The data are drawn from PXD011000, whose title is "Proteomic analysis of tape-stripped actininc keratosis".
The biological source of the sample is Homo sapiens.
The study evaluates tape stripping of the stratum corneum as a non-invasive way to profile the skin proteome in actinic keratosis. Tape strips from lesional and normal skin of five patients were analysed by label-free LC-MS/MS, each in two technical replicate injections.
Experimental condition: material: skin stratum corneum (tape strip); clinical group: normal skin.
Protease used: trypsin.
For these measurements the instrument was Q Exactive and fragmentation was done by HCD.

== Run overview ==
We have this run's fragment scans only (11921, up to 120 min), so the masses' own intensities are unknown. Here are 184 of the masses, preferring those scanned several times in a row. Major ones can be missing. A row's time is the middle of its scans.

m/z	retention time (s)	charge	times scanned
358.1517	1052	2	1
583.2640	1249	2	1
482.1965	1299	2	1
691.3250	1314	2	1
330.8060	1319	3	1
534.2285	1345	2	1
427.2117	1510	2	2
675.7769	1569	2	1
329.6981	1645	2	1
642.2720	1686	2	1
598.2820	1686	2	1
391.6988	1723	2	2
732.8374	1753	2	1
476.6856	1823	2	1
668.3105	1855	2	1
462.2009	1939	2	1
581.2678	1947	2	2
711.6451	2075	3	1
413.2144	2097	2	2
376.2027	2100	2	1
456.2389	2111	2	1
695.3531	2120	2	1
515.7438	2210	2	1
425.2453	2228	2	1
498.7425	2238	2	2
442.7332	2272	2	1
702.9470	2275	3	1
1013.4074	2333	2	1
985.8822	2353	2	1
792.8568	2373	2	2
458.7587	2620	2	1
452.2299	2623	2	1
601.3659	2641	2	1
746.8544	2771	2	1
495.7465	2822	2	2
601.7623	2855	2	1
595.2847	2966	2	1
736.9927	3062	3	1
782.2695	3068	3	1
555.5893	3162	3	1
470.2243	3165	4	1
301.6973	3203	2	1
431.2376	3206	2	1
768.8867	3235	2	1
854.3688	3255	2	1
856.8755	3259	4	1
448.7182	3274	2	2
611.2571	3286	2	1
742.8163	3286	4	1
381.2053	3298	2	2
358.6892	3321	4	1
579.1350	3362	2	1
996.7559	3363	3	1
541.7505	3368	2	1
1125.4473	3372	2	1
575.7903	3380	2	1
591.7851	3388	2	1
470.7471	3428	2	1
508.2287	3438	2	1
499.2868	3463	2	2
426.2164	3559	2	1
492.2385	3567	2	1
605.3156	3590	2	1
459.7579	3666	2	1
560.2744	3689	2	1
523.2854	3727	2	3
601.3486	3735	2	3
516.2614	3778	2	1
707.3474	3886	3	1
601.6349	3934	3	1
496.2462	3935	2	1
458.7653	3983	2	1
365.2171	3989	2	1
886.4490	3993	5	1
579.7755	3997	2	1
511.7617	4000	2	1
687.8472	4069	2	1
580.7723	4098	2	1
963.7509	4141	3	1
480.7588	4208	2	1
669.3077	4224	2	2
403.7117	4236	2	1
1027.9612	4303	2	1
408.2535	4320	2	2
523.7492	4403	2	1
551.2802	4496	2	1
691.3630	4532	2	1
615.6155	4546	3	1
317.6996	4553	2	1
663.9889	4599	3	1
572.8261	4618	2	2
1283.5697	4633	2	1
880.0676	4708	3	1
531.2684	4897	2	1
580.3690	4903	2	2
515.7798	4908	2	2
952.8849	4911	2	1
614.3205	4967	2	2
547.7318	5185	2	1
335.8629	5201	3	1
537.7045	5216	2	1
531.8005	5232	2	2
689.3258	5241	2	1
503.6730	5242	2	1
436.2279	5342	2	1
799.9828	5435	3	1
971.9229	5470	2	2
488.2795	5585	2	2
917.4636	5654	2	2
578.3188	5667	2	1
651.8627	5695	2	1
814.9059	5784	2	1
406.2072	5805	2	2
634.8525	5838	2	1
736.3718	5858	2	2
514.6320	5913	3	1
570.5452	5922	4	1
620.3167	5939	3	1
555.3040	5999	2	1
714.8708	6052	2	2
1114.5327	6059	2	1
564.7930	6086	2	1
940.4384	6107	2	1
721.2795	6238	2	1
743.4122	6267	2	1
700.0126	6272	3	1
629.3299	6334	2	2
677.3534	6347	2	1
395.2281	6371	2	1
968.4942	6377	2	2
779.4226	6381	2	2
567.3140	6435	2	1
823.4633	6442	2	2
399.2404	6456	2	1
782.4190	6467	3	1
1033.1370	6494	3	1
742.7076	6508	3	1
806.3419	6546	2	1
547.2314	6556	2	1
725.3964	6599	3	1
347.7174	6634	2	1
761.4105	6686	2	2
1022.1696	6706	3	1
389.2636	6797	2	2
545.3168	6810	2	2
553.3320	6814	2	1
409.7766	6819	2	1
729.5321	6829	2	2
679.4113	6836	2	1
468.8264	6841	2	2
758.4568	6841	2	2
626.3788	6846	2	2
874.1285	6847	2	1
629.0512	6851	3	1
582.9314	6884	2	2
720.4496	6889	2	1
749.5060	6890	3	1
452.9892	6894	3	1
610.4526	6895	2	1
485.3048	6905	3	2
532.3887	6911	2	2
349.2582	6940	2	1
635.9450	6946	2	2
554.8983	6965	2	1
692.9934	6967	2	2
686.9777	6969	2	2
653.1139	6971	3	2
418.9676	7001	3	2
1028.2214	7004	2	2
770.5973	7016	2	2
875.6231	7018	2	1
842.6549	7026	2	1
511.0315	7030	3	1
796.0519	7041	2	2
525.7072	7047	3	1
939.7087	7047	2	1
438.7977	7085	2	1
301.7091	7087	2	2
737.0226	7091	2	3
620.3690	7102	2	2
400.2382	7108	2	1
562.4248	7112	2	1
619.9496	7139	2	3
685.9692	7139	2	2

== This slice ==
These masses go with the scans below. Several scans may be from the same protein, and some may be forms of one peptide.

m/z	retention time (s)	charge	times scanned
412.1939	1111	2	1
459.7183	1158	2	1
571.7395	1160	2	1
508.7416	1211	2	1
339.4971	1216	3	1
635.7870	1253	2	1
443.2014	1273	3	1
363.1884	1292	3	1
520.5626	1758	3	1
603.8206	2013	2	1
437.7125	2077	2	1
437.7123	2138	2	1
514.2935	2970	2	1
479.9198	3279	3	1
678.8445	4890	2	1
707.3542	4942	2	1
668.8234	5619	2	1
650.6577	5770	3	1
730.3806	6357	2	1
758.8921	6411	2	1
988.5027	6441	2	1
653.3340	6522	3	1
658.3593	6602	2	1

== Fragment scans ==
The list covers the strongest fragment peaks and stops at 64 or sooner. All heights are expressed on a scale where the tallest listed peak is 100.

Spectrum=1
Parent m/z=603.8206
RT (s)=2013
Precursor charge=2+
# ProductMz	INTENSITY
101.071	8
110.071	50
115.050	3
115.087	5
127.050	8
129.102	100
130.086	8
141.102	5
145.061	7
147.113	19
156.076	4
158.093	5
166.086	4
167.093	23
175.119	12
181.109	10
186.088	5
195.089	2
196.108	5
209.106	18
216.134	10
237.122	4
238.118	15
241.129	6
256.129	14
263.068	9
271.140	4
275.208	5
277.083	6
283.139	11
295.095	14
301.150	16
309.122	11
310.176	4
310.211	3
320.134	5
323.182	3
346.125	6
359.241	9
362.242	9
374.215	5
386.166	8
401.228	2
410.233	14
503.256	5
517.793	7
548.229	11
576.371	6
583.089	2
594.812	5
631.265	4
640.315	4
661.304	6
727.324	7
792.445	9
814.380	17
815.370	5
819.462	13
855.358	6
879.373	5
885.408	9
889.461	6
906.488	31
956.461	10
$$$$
Ions assigned:
147.113,y1 +K
275.208,y2 +K
362.242,y3 +S
576.371,y5 +TL
792.445,y7 +TD
906.488,y8 +N
517.793,y9 2+ +K
301.150,b2 +(cam)-DK
631.265,b5 +NTD
129.102,y1-H2O
130.086,y1-NH3
889.461,y8-NH3
283.139,b2-H2O
145.061,a1
594.812,parent-H2O 2+
First choice: (cam)-DKNTDTLSKK
Probability: 75%
Other contenders: D(cam)KNTDTLSKK (confidence 10%)
The doubt is over which residue is modified.

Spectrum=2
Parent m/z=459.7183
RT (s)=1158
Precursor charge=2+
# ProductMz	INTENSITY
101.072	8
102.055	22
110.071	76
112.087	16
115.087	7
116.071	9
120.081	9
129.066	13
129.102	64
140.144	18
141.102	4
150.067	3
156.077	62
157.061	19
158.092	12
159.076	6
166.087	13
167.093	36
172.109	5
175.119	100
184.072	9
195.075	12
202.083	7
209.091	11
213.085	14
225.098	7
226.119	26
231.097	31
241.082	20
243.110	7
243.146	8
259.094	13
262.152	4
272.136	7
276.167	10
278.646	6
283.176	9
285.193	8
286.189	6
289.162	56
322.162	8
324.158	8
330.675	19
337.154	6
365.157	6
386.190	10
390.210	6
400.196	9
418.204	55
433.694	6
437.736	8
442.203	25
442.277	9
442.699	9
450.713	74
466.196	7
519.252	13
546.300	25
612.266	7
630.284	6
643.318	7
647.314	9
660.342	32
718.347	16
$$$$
Ions assigned:
175.119,y1 +R
289.162,y2 +N
418.204,y3 +E
546.300,y4 +K
660.342,y5 +N
330.675,y5 2+
259.094,b2 +EE
158.092,y1-NH3
272.136,y2-NH3
400.196,y3-H2O
643.318,y5-NH3
322.162,y5-NH3 2+
386.190,y6-H2O 2+
241.082,b2-H2O
612.266,b5-H2O
102.055,a1
231.097,a2
450.713,parent-H2O 2+
243.146,NK internal
112.087,imm(R-NH3)
First choice: EENKENR
Probability: 99%

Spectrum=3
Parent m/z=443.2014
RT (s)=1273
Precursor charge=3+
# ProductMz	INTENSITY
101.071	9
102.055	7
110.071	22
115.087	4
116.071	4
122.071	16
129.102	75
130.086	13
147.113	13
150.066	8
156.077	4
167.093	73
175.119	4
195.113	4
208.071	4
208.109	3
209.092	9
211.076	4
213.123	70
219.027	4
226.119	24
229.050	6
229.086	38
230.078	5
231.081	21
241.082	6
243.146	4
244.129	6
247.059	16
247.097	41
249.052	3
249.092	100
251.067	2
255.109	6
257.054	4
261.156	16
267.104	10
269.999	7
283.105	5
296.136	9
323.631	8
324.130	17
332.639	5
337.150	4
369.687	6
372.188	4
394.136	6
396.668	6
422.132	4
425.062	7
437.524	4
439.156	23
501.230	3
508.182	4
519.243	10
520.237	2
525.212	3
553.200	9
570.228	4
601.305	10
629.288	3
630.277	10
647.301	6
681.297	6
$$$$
Ions assigned:
147.113,y1 +K
261.156,y2 +N
519.243,y4 +EE
647.301,y5 +Q
324.130,b2 +(cam)-HE
439.156,b3 +D
553.200,b4 +N
681.297,b5 +K
129.102,y1-H2O
130.086,y1-NH3
243.146,y2-H2O
244.129,y2-NH3
372.188,y3-H2O
501.230,y4-H2O
629.288,y5-H2O
630.277,y5-NH3
211.076,b3-H2O 2+
332.639,b5-NH3 2+
396.668,b6-NH3 2+
525.212,b8-H2O 2+
167.093,a1
296.136,a2
437.524,parent-NH3 3+
101.071,imm(Q)
102.055,imm(E)
110.071,imm(H)
First choice: (cam)-HEDNKQEENK
Probability: 50%
Other contenders: H(cam)EDNKQEENK (confidence 15%); HE(cam)DNKQEENK (confidence 5%)
The doubt is over which residue is modified.

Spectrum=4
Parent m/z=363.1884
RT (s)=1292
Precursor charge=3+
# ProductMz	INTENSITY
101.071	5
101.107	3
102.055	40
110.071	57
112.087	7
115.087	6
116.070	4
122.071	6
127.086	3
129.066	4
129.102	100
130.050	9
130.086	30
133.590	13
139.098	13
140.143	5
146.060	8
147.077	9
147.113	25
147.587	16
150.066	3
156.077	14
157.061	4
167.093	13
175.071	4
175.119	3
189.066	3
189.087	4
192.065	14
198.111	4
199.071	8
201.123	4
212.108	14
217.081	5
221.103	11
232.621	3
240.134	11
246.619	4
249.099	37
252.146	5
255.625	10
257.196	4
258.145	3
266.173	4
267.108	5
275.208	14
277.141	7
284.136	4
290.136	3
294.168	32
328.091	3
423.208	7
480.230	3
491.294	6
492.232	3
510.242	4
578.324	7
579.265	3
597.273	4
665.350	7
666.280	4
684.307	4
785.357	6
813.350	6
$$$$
Ions assigned:
147.113,y1 +K
275.208,y2 +K
665.350,y6
294.168,b2 +RH
147.587,b2 2+
423.208,b3 +E
212.108,b3 2+
510.242,b4 +S
255.625,b4 2+
597.273,b5 +S
684.307,b6 +S
813.350,b7 +E
129.102,y1-H2O
130.086,y1-NH3
257.196,y2-H2O
277.141,b2-NH3
492.232,b4-H2O
246.619,b4-H2O 2+
579.265,b5-H2O
290.136,b5-H2O 2+
266.173,a2
785.357,a7
101.107,imm(K)
102.055,imm(E)
110.071,imm(H)
112.087,imm(R-NH3)
First choice: RHESSSEKK
Probability: 99%

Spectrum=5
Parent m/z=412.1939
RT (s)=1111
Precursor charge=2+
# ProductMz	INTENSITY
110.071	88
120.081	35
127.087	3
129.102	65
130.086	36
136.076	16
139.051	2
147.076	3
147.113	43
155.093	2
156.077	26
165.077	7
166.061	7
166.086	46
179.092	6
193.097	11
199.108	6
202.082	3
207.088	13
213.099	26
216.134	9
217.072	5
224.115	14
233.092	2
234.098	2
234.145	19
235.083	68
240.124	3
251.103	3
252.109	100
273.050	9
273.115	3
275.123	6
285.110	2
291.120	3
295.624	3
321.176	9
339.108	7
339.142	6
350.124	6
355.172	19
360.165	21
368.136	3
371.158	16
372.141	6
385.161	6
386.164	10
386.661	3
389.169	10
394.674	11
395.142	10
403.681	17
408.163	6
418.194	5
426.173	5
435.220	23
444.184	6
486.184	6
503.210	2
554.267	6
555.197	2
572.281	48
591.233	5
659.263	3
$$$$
Ions assigned:
147.113,y1 +K
234.145,y2 +S
321.176,y3 +S
435.220,y4 +N
572.281,y5 +H
355.172,y6 2+ +H
252.109,b2 +NH
389.169,b3 +H
503.210,b4 +N
295.624,b5 2+ +S
339.142,b6 2+ +S
129.102,y1-H2O
130.086,y1-NH3
216.134,y2-H2O
418.194,y4-NH3
554.267,y5-H2O
234.098,b2-H2O
235.083,b2-NH3
371.158,b3-H2O
372.141,b3-NH3
486.184,b4-NH3
659.263,b6-H2O
224.115,a2
403.681,parent-NH3 2+
202.082,NS internal
275.123,HH internal
426.173,HNSS internal
110.071,imm(H)
First choice: NHHNSSK
Probability: 99%

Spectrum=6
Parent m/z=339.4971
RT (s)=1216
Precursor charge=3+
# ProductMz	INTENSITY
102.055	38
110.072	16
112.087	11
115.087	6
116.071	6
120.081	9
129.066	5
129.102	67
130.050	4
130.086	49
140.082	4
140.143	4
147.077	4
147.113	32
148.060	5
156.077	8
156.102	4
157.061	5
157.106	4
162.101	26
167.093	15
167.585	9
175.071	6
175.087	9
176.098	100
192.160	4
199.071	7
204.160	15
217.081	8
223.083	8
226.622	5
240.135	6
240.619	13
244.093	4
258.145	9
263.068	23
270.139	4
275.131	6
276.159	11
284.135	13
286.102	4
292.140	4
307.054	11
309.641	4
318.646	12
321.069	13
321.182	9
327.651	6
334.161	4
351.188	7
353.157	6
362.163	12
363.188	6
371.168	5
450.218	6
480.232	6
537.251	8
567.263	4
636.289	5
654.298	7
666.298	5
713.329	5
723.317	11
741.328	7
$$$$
Ions assigned:
147.113,y1 +K
276.159,y2 +E
363.188,y3 +S
450.218,y4 +S
537.251,y5 +S
666.298,y6 +E
351.188,b2 +(cam)-RH
176.098,b2 2+
480.232,b3 +E
240.619,b3 2+
567.263,b4 +S
284.135,b4 2+
654.298,b5 +S
327.651,b5 2+
741.328,b6 +S
371.168,b6 2+
129.102,y1-H2O
130.086,y1-NH3
258.145,y2-H2O
334.161,b2-NH3
167.093,b2-H2O 2+
167.585,b2-NH3 2+
275.131,b4-H2O 2+
636.289,b5-H2O
318.646,b5-H2O 2+
723.317,b6-H2O
362.163,b6-H2O 2+
713.329,a6
147.077,SS-CO internal
157.061,SS-H2O internal
175.071,SS internal
199.071,ES-H2O internal
217.081,ES internal
102.055,imm(E)
110.072,imm(H)
112.087,imm(R-NH3)
First choice: (cam)-RHESSSEK
Probability: 55%
Other contenders: RH(cam)ESSSEK (confidence 20%)
The doubt is over which residue is modified.

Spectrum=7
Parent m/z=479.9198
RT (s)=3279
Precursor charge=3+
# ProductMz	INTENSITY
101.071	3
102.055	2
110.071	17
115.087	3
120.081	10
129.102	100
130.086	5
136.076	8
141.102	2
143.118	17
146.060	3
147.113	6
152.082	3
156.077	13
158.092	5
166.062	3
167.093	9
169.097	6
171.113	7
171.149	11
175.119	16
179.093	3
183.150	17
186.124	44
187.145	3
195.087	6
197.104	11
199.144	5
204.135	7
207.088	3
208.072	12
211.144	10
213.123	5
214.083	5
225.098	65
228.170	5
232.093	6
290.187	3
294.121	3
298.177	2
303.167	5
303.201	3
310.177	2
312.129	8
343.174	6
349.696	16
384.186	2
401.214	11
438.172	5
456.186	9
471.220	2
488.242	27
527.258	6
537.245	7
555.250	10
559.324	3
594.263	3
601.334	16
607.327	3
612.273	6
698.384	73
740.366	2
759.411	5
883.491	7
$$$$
Ions assigned:
175.119,y1 +R
401.214,y3 +PE
488.242,y4 +S
601.334,y5 +L
698.384,y6 +P
349.696,y6 2+
883.491,y8 +GK
607.327,y12 2+
225.098,b2 +SH
312.129,b3 +S
456.186,b5 +SG
555.250,b6 +V
612.273,b7 +G
740.366,b8 +K
158.092,y1-NH3
384.186,y3-NH3
471.220,y4-NH3
207.088,b2-H2O
294.121,b3-H2O
438.172,b5-H2O
537.245,b6-H2O
594.263,b7-H2O
197.104,a2
527.258,a6
183.150,PL-CO internal
186.124,GK internal
211.144,PL internal
214.083,SSG-H2O internal
232.093,SSG internal
298.177,PLS internal
102.055,imm(E)
110.071,imm(H)
First choice: SHSSGVGKPLSPER
Probability: 99%

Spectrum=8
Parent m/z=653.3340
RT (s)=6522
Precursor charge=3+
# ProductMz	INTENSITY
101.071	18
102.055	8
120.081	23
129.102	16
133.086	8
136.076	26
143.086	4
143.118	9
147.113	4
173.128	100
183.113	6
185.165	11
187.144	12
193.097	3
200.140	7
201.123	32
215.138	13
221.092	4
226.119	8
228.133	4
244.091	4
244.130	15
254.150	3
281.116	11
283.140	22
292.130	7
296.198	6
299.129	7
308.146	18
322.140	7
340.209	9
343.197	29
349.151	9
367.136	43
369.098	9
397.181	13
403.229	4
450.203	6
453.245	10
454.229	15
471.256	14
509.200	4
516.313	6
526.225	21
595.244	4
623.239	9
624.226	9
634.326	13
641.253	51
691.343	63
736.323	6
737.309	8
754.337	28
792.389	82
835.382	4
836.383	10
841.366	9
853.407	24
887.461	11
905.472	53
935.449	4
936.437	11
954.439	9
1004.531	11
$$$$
Ions assigned:
147.113,y1 +K
244.130,y2 +D(-h2o)
343.197,y3 +V
471.256,y4 +Q
634.326,y5 +Y
691.343,y6 +G
792.389,y7 +T
905.472,y8 +L
453.245,y8 2+
1004.531,y9 +V
201.123,b2 +SL
841.366,b8
954.439,b9 +L
129.102,y1-H2O
226.119,y2-H2O
454.229,y4-NH3
887.461,y8-H2O
183.113,b2-H2O
936.437,b9-H2O
173.128,a2
187.144,LT-CO internal
193.097,GY-CO internal
200.140,QV-CO internal
215.138,LT internal
221.092,GY internal
228.133,QV internal
244.091,NE internal
283.140,PGQ internal
292.130,YQ internal
322.140,TGY internal
349.151,GYQ internal
397.181,PGQN internal
526.225,PGQNE internal
641.253,PGQNED internal
101.071,imm(Q)
102.055,imm(E)
136.076,imm(Y)
First choice: SLPGQNEDLVLTGYQVD(-h2o)K
Probability: 90%

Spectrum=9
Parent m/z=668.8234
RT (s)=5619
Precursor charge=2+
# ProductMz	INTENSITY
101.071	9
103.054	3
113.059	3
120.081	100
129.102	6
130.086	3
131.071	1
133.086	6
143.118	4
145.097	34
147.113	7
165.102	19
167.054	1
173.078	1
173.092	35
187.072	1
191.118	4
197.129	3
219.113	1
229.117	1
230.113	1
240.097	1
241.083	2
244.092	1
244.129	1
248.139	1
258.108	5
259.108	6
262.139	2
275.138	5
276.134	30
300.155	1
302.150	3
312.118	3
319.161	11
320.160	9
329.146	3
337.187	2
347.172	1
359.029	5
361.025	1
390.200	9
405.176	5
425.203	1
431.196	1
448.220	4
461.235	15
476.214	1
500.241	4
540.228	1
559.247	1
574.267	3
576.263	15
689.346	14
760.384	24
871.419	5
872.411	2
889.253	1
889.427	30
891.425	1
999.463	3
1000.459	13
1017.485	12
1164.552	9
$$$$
Ions assigned:
147.113,y1 +K
262.139,y2 +D
319.161,y3 +G
390.200,y4 +A
461.235,y5 +A
576.263,y6 +D
689.346,y7 +L
760.384,y8 +A
889.427,y9 +E
1017.485,y10 +Q
1164.552,y11 +F
173.092,b2 +TA
320.160,b3 +F
448.220,b4 +Q
129.102,y1-H2O
130.086,y1-NH3
244.129,y2-H2O
871.419,y9-H2O
500.241,y10-H2O 2+
574.267,y11-NH3 2+
302.150,b3-H2O
431.196,b4-NH3
559.247,b5-H2O
145.097,a2
187.072,DA internal
191.118,AF-CO internal
219.113,AF internal
229.117,LD internal
230.113,QE-CO internal
240.097,QE-H2O internal
244.092,AGD internal
248.139,FQ-CO internal
258.108,QE internal
276.134,FQ internal
300.155,ALD internal
329.146,QEA internal
347.172,AFQ internal
405.176,FQE internal
476.214,AFQE internal
101.071,imm(Q)
120.081,imm(F)
First choice: TAFQEALDAAGDK
Probability: 99%

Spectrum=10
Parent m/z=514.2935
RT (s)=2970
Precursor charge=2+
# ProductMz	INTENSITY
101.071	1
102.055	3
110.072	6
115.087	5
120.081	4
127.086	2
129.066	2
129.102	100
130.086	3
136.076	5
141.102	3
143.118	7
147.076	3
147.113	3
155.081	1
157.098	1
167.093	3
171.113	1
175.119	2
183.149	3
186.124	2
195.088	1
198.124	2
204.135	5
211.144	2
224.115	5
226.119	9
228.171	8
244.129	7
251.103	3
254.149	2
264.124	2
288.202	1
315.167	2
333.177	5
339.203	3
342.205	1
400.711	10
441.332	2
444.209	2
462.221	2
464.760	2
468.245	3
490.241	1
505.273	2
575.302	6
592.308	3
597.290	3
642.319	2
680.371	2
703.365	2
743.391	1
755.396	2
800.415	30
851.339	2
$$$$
Ions assigned:
147.113,y1 +K
333.177,y2 +E(cam)
462.221,y3 +E
575.302,y4 +L
703.365,y5 +Q
800.415,y6 +P
400.711,y6 2+
464.760,y7 2+ +K
228.171,b2 +VK
129.102,y1-H2O
130.086,y1-NH3
315.167,y2-H2O
444.209,y3-H2O
211.144,b2-NH3
339.203,b6-H2O 2+
468.245,PQLE internal
101.071,imm(Q)
102.055,imm(E)
First choice: VKPQLEE(cam)K
Probability: 75%

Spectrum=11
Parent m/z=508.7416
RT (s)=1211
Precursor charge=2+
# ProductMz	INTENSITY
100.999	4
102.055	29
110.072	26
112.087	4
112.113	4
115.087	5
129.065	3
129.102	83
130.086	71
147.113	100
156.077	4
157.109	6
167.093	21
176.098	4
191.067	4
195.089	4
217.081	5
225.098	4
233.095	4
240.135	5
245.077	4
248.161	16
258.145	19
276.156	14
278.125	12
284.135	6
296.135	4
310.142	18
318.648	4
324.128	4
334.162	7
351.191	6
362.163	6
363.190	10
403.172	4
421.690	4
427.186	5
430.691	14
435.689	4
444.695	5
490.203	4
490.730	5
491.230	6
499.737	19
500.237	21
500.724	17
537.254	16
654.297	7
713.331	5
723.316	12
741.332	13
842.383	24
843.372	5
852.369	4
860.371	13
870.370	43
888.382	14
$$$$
Ions assigned:
147.113,y1 +K
276.156,y2 +E
363.190,y3 +S
537.254,y5 +SS
860.371,y7 +H(cam)E
430.691,y7 2+
351.191,b2 +RH(cam)
284.135,b4 2+ +ES
654.297,b5 +S
741.332,b6 +S
870.370,b7 +E
435.689,b7 2+
129.102,y1-H2O
130.086,y1-NH3
258.145,y2-H2O
421.690,y7-H2O 2+
334.162,b2-NH3
318.648,b5-H2O 2+
723.316,b6-H2O
362.163,b6-H2O 2+
852.369,b7-H2O
713.331,a6
499.737,parent-H2O 2+
217.081,ES internal
102.055,imm(E)
110.072,imm(H)
112.087,imm(R-NH3)
500.237,parent-H2O 2+ iso1
First choice: RH(cam)ESSSEK
Probability: 55%
Other contenders: (cam)-RHESSSEK (confidence 20%)
The doubt is over which residue is modified.

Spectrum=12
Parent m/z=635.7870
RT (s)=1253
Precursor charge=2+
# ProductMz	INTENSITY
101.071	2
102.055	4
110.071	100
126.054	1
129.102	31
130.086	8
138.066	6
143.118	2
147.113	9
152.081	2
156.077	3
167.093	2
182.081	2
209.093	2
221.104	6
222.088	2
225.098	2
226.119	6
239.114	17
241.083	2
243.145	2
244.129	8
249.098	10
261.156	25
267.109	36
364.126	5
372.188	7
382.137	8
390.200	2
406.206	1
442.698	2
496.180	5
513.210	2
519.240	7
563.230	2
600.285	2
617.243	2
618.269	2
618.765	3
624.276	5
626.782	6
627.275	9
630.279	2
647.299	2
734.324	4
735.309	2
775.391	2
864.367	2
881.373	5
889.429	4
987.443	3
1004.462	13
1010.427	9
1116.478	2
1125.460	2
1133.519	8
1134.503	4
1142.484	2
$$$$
Ions assigned:
147.113,y1 +K
261.156,y2 +N
390.200,y3 +E
519.240,y4 +E
647.299,y5 +Q
775.391,y6 +K
889.429,y7 +N
1004.462,y8 +D
1133.519,y9 +E
267.109,b2 +HE
382.137,b3 +D
496.180,b4 +N
624.276,b5 +K
881.373,b7 +QE
1010.427,b8 +E
129.102,y1-H2O
130.086,y1-NH3
243.145,y2-H2O
244.129,y2-NH3
372.188,y3-H2O
630.279,y5-NH3
987.443,y8-NH3
1116.478,y9-NH3
249.098,b2-H2O
364.126,b3-H2O
734.324,b6-H2O
735.309,b6-NH3
239.114,a2
626.782,parent-H2O 2+
627.275,parent-NH3 2+
101.071,imm(Q)
102.055,imm(E)
110.071,imm(H)
First choice: HEDNKQEENK
Probability: 99%

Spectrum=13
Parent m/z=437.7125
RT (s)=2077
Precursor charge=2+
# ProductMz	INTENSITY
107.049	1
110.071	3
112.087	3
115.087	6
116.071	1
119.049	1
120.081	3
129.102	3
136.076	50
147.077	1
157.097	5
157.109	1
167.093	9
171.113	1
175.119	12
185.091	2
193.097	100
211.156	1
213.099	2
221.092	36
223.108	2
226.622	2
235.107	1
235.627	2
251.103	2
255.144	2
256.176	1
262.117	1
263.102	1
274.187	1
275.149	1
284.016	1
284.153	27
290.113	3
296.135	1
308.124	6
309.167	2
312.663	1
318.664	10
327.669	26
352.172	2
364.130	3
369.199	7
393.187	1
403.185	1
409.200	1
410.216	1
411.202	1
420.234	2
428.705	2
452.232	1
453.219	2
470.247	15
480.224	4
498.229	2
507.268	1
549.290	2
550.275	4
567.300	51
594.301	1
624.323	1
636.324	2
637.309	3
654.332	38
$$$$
Ions assigned:
175.119,y1 +R
369.199,y2 +H(cam)
470.247,y3 +T
567.300,y4 +P
284.153,y4 2+
654.332,y5 +S
327.669,y5 2+
409.200,y6 2+ +Y
221.092,b2 +GY
308.124,b3 +S
157.109,y1-H2O
352.172,y2-NH3
452.232,y3-H2O
453.219,y3-NH3
549.290,y4-H2O
550.275,y4-NH3
275.149,y4-H2O 2+
636.324,y5-H2O
637.309,y5-NH3
318.664,y5-H2O 2+
290.113,b3-H2O
193.097,a2
428.705,parent-H2O 2+
157.097,SP-CO internal
185.091,SP internal
223.108,YS-CO internal
251.103,YS internal
296.135,TH(cam) internal
393.187,PTH(cam) internal
110.071,imm(H)
112.087,imm(R-NH3)
136.076,imm(Y)
First choice: GYSPTH(cam)R
Probability: 90%

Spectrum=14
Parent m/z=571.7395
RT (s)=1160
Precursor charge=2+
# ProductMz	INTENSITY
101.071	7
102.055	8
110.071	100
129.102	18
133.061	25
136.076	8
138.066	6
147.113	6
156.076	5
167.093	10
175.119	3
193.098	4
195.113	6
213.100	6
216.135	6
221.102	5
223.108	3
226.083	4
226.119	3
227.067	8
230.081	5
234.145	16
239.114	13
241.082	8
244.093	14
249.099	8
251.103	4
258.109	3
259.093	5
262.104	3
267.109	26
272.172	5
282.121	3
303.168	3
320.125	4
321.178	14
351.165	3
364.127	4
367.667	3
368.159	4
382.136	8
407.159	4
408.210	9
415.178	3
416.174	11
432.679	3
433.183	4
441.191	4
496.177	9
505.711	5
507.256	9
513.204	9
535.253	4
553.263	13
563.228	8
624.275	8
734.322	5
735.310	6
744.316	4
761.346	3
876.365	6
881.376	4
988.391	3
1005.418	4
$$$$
Compared with scan 12, this peptide measures about 128.10 Da lighter. Recurring here: scan 12's b2, b3, b4, b5 and b7. Shifted by that mass: that scan's y2 to 133.061 (y1 here), y3 to 262.104 (y2 here), y7 to 761.346 (y6 here), y8 to 876.365 (y7 here), y9 to 1005.418 (y8 here).
Ions assigned:
133.061,y1 +N
262.104,y2 +E
761.346,y6
876.365,y7 +D
1005.418,y8 +E
267.109,b2 +HE
382.136,b3 +D
496.177,b4 +N
624.275,b5 +K
881.376,b7 +QE
441.191,b7 2+
505.711,b8 2+ +E
244.093,y2-H2O
744.316,y6-NH3
988.391,y8-NH3
249.099,b2-H2O
364.127,b3-H2O
734.322,b6-H2O
735.310,b6-NH3
367.667,b6-H2O 2+
368.159,b6-NH3 2+
432.679,b7-NH3 2+
239.114,a2
563.228,parent-NH3 2+
241.082,EE-H2O internal
258.109,QE internal
259.093,EE internal
101.071,imm(Q)
102.055,imm(E)
110.071,imm(H)
First choice: HEDNKQEEN
Probability: 99%

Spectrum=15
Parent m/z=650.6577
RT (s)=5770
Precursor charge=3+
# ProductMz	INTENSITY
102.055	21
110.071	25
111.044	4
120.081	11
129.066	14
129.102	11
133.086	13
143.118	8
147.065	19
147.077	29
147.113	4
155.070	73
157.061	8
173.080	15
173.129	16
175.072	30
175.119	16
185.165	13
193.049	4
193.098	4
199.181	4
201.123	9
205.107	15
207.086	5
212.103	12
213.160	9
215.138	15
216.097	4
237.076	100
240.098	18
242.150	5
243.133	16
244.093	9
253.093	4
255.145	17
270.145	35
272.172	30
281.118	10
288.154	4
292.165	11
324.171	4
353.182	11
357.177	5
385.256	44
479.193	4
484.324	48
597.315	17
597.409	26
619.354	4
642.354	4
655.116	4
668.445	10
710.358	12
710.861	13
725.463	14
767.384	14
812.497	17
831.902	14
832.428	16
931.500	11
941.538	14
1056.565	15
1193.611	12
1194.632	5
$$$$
Ions assigned:
175.119,y1 +R
272.172,y2 +P
385.256,y3 +L
484.324,y4 +V
597.409,y5 +L
668.445,y6 +A
725.463,y7 +G
812.497,y8 +S
941.538,y9 +E
1056.565,y10 +D
1193.611,y11 +H
597.315,y11 2+
710.358,y13 2+ +PE
767.384,y14 2+ +N
831.902,y15 2+ +E
175.072,b2 +SS
288.154,b3 +L
255.145,y2-NH3
157.061,b2-H2O
270.145,b3-H2O
147.077,a2
129.066,GA internal
173.129,SL-CO internal
185.165,LV-CO internal
201.123,SL internal
212.103,NP internal
213.160,LV internal
215.138,LE-CO internal
216.097,SGA internal
242.150,GAL internal
243.133,LE internal
244.093,EN internal
253.093,HD internal
357.177,LEN internal
102.055,imm(E)
110.071,imm(H)
710.861,y13 2+ iso1
First choice: SSLENPEHDESGALVLPR
Probability: 99%

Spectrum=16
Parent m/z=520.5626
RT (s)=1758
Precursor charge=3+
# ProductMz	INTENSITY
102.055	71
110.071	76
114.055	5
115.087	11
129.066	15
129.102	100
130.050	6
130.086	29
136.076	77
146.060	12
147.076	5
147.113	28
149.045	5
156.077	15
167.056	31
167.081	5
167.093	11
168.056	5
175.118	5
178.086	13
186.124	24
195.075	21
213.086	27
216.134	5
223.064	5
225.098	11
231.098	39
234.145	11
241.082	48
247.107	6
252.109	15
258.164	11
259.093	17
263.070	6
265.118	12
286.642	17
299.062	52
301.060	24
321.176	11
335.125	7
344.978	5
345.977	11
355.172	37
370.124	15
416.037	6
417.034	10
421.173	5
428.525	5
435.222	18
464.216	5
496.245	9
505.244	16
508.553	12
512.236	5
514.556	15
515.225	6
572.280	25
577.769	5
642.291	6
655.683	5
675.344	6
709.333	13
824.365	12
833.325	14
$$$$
Relative to scan 5, this peptide measures about 736.29 Da heavier. Shared peaks include scan 5's y1, y2, y3, y4, y5 and y6 2+.
Ions assigned:
147.113,y1 +K
234.145,y2 +S
321.176,y3 +S
435.222,y4 +N
572.280,y5 +H
286.642,y5 2+
709.333,y6 +H
355.172,y6 2+
824.365,y7 +N(deam)
505.244,y9 2+ +GK
259.093,b2 +EE
129.102,y1-H2O
130.086,y1-NH3
216.134,y2-H2O
577.769,y10-H2O 2+
642.291,y11-H2O 2+
241.082,b2-H2O
370.124,b3-H2O
833.325,b7-H2O
102.055,a1
231.098,a2
514.556,parent-H2O 3+
186.124,GK internal
252.109,HN internal
464.216,YGKN(deam) internal
110.071,imm(H)
136.076,imm(Y)
First choice: EEEYGKN(deam)HHNSSK
Probability: 99%

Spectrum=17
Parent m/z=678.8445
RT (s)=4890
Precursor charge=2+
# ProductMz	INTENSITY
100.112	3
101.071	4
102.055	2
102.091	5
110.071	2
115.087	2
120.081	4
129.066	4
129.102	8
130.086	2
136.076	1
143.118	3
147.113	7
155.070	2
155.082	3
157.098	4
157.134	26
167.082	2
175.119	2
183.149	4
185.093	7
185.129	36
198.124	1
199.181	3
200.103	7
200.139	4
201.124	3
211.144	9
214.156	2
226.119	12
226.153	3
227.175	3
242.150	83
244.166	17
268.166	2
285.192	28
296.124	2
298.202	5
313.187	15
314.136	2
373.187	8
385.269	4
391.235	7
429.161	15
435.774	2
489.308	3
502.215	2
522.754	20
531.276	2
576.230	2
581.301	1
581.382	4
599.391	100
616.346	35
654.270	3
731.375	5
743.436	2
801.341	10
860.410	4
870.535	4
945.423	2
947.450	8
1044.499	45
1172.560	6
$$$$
Ions assigned:
147.113,y1 +K
244.166,y2 +P
391.235,y3 +F
616.346,y5 +PQ
731.375,y6 +D
860.410,y7 +E
947.450,y8 +S
1044.499,y9 +P
522.754,y9 2+
1172.560,y11 +GA
185.129,b2 +LA
242.150,b3 +G
313.187,b4 +A
129.102,y1-H2O
130.086,y1-NH3
226.153,y2-H2O
157.134,a2
214.156,a3
285.192,a4
129.066,AG internal
157.098,PS-CO internal
167.082,PS-H2O internal
185.093,PS internal
198.124,PQ-CO internal
200.103,AGA internal
226.119,PQ internal
296.124,PSE-H2O internal
314.136,PSE internal
373.187,PQF internal
429.161,PSED internal
654.270,PSEDPQ internal
101.071,imm(Q)
102.055,imm(E)
120.081,imm(F)
First choice: LAGAPSEDPQFPK
Probability: 99%

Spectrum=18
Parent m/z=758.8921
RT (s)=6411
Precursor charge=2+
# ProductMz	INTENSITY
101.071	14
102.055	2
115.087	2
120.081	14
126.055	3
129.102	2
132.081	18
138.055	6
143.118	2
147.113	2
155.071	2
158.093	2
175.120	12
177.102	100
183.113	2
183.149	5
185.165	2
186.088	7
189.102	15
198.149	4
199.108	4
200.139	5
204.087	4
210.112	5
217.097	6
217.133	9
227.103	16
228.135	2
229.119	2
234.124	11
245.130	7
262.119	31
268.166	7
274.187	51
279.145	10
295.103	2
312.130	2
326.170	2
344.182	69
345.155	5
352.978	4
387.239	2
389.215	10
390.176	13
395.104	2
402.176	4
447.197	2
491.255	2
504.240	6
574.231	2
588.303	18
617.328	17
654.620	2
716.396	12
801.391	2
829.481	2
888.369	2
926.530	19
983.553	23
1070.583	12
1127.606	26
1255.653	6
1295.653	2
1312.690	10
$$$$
Ions assigned:
175.120,y1 +R
274.187,y2 +V
389.215,y3 +D
504.240,y4 +D
617.328,y5 +L
716.396,y6 +V
829.481,y7 +I
926.530,y8 +P
983.553,y9 +G
1070.583,y10 +S
1127.606,y11 +G
1255.653,y12 +Q
1312.690,y13 +G
262.119,b2 +(cam)-FG
390.176,b3 +Q
447.197,b4 +G
801.391,b8
158.093,y1-NH3
1295.653,y13-NH3
574.231,b6-NH3
177.102,a1
234.124,a2
186.088,GQ internal
229.119,LD internal
268.166,GPI internal
101.071,imm(Q)
120.081,imm(F)
First choice: (cam)-FGQGSGPIVLDDVR
Probability: 90%

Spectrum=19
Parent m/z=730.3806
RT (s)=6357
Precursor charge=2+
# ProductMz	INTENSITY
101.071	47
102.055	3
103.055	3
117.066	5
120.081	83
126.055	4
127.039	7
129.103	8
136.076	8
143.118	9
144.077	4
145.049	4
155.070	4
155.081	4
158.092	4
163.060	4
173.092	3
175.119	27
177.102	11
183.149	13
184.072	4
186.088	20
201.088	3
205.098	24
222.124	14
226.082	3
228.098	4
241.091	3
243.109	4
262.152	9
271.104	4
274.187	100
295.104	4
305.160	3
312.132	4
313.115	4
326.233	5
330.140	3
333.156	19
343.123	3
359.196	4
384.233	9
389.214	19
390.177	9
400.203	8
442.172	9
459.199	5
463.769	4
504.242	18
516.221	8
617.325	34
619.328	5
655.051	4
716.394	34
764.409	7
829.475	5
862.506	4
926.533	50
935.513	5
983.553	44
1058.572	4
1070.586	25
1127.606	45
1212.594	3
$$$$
Against scan 18, the neutral mass is about 57.02 Da lighter. The peaks in common include scan 18's y4, y5, y6, y7, y8, y9, y10 and y11. Moved by the same mass: scan 18's b2 to 205.098, b3 to 333.156, b4 to 390.177.
Ions assigned:
175.119,y1 +R
274.187,y2 +V
389.214,y3 +D
504.242,y4 +D
617.325,y5 +L
716.394,y6 +V
829.475,y7 +I
926.533,y8 +P
463.769,y8 2+
983.553,y9 +G
1070.586,y10 +S
1127.606,y11 +G
205.098,b2 +FG
333.156,b3 +Q
390.177,b4 +G
158.092,y1-NH3
619.328,y12-H2O 2+
459.199,b5-H2O
516.221,b6-H2O
177.102,a2
305.160,a3
155.081,GP internal
186.088,GQ internal
243.109,GQG internal
330.140,GQGS internal
101.071,imm(Q)
120.081,imm(F)
First choice: FGQGSGPIVLDDVR
Probability: 99%

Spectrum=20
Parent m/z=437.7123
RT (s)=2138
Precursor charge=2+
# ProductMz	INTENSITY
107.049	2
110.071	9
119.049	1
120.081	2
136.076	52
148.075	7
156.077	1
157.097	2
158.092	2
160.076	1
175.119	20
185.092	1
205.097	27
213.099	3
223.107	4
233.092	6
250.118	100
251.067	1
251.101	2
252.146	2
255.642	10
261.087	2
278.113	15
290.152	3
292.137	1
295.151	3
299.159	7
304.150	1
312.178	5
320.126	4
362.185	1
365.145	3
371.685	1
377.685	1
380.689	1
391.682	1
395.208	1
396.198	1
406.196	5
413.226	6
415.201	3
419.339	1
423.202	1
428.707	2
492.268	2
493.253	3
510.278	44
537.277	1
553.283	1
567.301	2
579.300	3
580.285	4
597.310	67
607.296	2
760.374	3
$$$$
Ions assigned:
175.119,y1 +R
312.178,y2 +H
413.226,y3 +T
510.278,y4 +P
255.642,y4 2+
597.310,y5 +S
299.159,y5 2+
760.374,y6 +Y
380.689,y6 2+
278.113,b2 +(cam)-GY
365.145,b3 +S
158.092,y1-NH3
295.151,y2-NH3
396.198,y3-NH3
492.268,y4-H2O
493.253,y4-NH3
579.300,y5-H2O
580.285,y5-NH3
290.152,y5-H2O 2+
371.685,y6-H2O 2+
250.118,a2
428.707,parent-H2O 2+
157.097,SP-CO internal
185.092,SP internal
223.107,YS-CO internal
233.092,YS-H2O internal
251.101,YS internal
110.071,imm(H)
136.076,imm(Y)
First choice: (cam)-GYSPTHR
Probability: 85%

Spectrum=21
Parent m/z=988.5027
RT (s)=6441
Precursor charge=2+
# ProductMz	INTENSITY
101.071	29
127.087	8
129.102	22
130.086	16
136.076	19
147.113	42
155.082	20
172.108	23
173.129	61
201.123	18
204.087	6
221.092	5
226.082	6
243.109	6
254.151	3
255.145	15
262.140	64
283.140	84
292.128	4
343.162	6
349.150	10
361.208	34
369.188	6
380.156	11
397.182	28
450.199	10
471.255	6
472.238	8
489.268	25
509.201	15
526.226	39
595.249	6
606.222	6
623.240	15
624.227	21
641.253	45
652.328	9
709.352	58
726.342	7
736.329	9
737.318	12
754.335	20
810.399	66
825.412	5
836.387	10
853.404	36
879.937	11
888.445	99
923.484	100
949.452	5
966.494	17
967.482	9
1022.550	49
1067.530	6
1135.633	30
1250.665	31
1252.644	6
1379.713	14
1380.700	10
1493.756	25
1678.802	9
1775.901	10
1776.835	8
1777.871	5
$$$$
Relative to scan 8, this peptide measures about 18.01 Da heavier. The peaks in common include that scan's b2 and y1. Moved by the same mass: scan 8's y2 to 262.140, y3 to 361.208, y4 to 489.268, y5 to 652.328, y6 to 709.352.
Ions assigned:
147.113,y1 +K
262.140,y2 +D
361.208,y3 +V
489.268,y4 +Q
652.328,y5 +Y
709.352,y6 +G
810.399,y7 +T
923.484,y8 +L
1022.550,y9 +V
1135.633,y10 +L
1250.665,y11 +D
1379.713,y12 +E
1493.756,y13 +N
888.445,y16 2+ +PGQ
201.123,b2 +SL
726.342,b7
129.102,y1-H2O
130.086,y1-NH3
471.255,y4-H2O
472.238,y4-NH3
879.937,y16-NH3 2+
173.129,a2
127.087,PG-CO internal
155.082,PG internal
221.092,GY internal
243.109,QN internal
283.140,PGQ internal
292.128,YQ internal
343.162,QVD internal
349.150,GYQ internal
397.182,PGQN internal
450.199,TGYQ internal
526.226,PGQNE internal
641.253,PGQNED internal
101.071,imm(Q)
136.076,imm(Y)
First choice: SLPGQNEDLVLTGYQVDK
Probability: 99%

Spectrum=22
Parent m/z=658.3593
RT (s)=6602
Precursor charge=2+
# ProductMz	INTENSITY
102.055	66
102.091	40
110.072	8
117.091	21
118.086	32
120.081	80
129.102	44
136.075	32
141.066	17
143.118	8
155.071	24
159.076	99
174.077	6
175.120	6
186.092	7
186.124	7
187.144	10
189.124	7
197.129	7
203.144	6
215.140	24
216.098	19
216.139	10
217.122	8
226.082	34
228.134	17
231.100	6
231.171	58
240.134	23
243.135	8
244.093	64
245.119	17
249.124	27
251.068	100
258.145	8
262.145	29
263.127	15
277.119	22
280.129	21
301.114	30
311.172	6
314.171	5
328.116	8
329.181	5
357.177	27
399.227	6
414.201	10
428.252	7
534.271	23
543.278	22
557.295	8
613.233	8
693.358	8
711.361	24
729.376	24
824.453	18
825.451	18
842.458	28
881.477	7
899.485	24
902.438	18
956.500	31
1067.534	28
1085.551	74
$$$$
Ions assigned:
118.086,y1 +V
231.171,y2 +L
258.145,b2 +EK
557.295,b4 +LE(cam)
729.376,b6 +AT
842.458,b7 +I
956.500,b8 +N
1085.551,b9 +E
543.278,b9 2+
240.134,b2-H2O
711.361,b6-H2O
824.453,b7-H2O
1067.534,b9-H2O
534.271,b9-H2O 2+
102.055,a1
311.172,TIN-H2O internal
329.181,TIN internal
357.177,INE internal
428.252,KLE(cam) internal
825.451,b7-H2O iso1
First choice: EKLE(cam)ATINELV
Probability: 55%

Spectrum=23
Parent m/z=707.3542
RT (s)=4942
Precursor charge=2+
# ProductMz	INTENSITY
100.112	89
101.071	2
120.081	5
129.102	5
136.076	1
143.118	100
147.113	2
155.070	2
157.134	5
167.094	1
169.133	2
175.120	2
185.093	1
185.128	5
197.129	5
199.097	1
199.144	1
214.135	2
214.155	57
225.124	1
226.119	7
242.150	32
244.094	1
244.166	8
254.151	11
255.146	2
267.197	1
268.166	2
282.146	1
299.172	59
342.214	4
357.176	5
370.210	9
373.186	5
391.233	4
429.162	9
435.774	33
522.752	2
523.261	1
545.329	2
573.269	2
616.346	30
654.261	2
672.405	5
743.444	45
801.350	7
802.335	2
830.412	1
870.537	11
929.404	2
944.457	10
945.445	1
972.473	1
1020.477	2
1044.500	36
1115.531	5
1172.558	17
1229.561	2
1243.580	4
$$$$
Relative to scan 17, this peptide measures about 57.02 Da heavier. The peaks in common include that scan's y1, y2, y3, y5, y9, y9 2+ and y11. Shifted by that mass: scan 17's b2 to 242.150, b3 to 299.172, b4 to 370.210.
Ions assigned:
147.113,y1 +K
244.166,y2 +P
391.233,y3 +F
616.346,y5 +PQ
1044.500,y9
522.752,y9 2+
1115.531,y10 +A
1172.558,y11 +G
242.150,b2 +(cam)-LA
299.172,b3 +G
370.210,b4 +A
129.102,y1-H2O
143.118,a1
214.155,a2
342.214,a4
185.093,PS internal
226.119,PQ internal
373.186,PQF internal
429.162,PSED internal
101.071,imm(Q)
120.081,imm(F)
First choice: (cam)-LAGAPSEDPQFPK
Probability: 70%

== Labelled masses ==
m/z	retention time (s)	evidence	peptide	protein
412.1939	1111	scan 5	NHHNSSK	FLG
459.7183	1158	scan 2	EENKENR	FLG
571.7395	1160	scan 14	HEDNKQEEN	FLG
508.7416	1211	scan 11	RH(cam)ESSSEK (uncertain)	FLG, if the peptide is right
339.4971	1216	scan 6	(cam)-RHESSSEK (uncertain)	FLG, if the peptide is right
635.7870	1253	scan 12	HEDNKQEENK	FLG
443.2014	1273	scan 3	(cam)-HEDNKQEENK (uncertain)	FLG, if the peptide is right
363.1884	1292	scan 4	RHESSSEKK	FLG
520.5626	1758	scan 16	EEEYGKN(deam)HHNSSK	FLG
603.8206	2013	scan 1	(cam)-DKNTDTLSKK (site uncertain)	FLG
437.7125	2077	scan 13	GYSPTH(cam)R	FLG
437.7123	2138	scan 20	(cam)-GYSPTHR	FLG
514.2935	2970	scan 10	VKPQLEE(cam)K (uncertain)	CSTA, if the peptide is right
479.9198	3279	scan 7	SHSSGVGKPLSPER	HAL
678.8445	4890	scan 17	LAGAPSEDPQFPK	QSOX1
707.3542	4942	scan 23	(cam)-LAGAPSEDPQFPK (uncertain)	QSOX1, if the peptide is right
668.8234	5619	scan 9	TAFQEALDAAGDK	TXN
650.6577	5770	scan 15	SSLENPEHDESGALVLPR	TREX2
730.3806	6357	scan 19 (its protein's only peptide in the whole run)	FGQGSGPIVLDDVR	DMBT1 (rests on one peptide)
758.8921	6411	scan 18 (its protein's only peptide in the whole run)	(cam)-FGQGSGPIVLDDVR	DMBT1 (rests on one peptide)
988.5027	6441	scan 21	SLPGQNEDLVLTGYQVDK	CSTA
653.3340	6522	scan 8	SLPGQNEDLVLTGYQVD(-h2o)K	CSTA
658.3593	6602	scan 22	EKLE(cam)ATINELV (uncertain)	TXN, if the peptide is right

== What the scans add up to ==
- Scans 1, 2, 4, 5, 12, 13, 14, 16 and 20: 8 peptides of Filaggrin (FLG, P20930). These scans cover residues 22-31, 110-122, 151-159 and 163-182 of its 4061 residues. Scans 3, 6 and 11 may belong here too.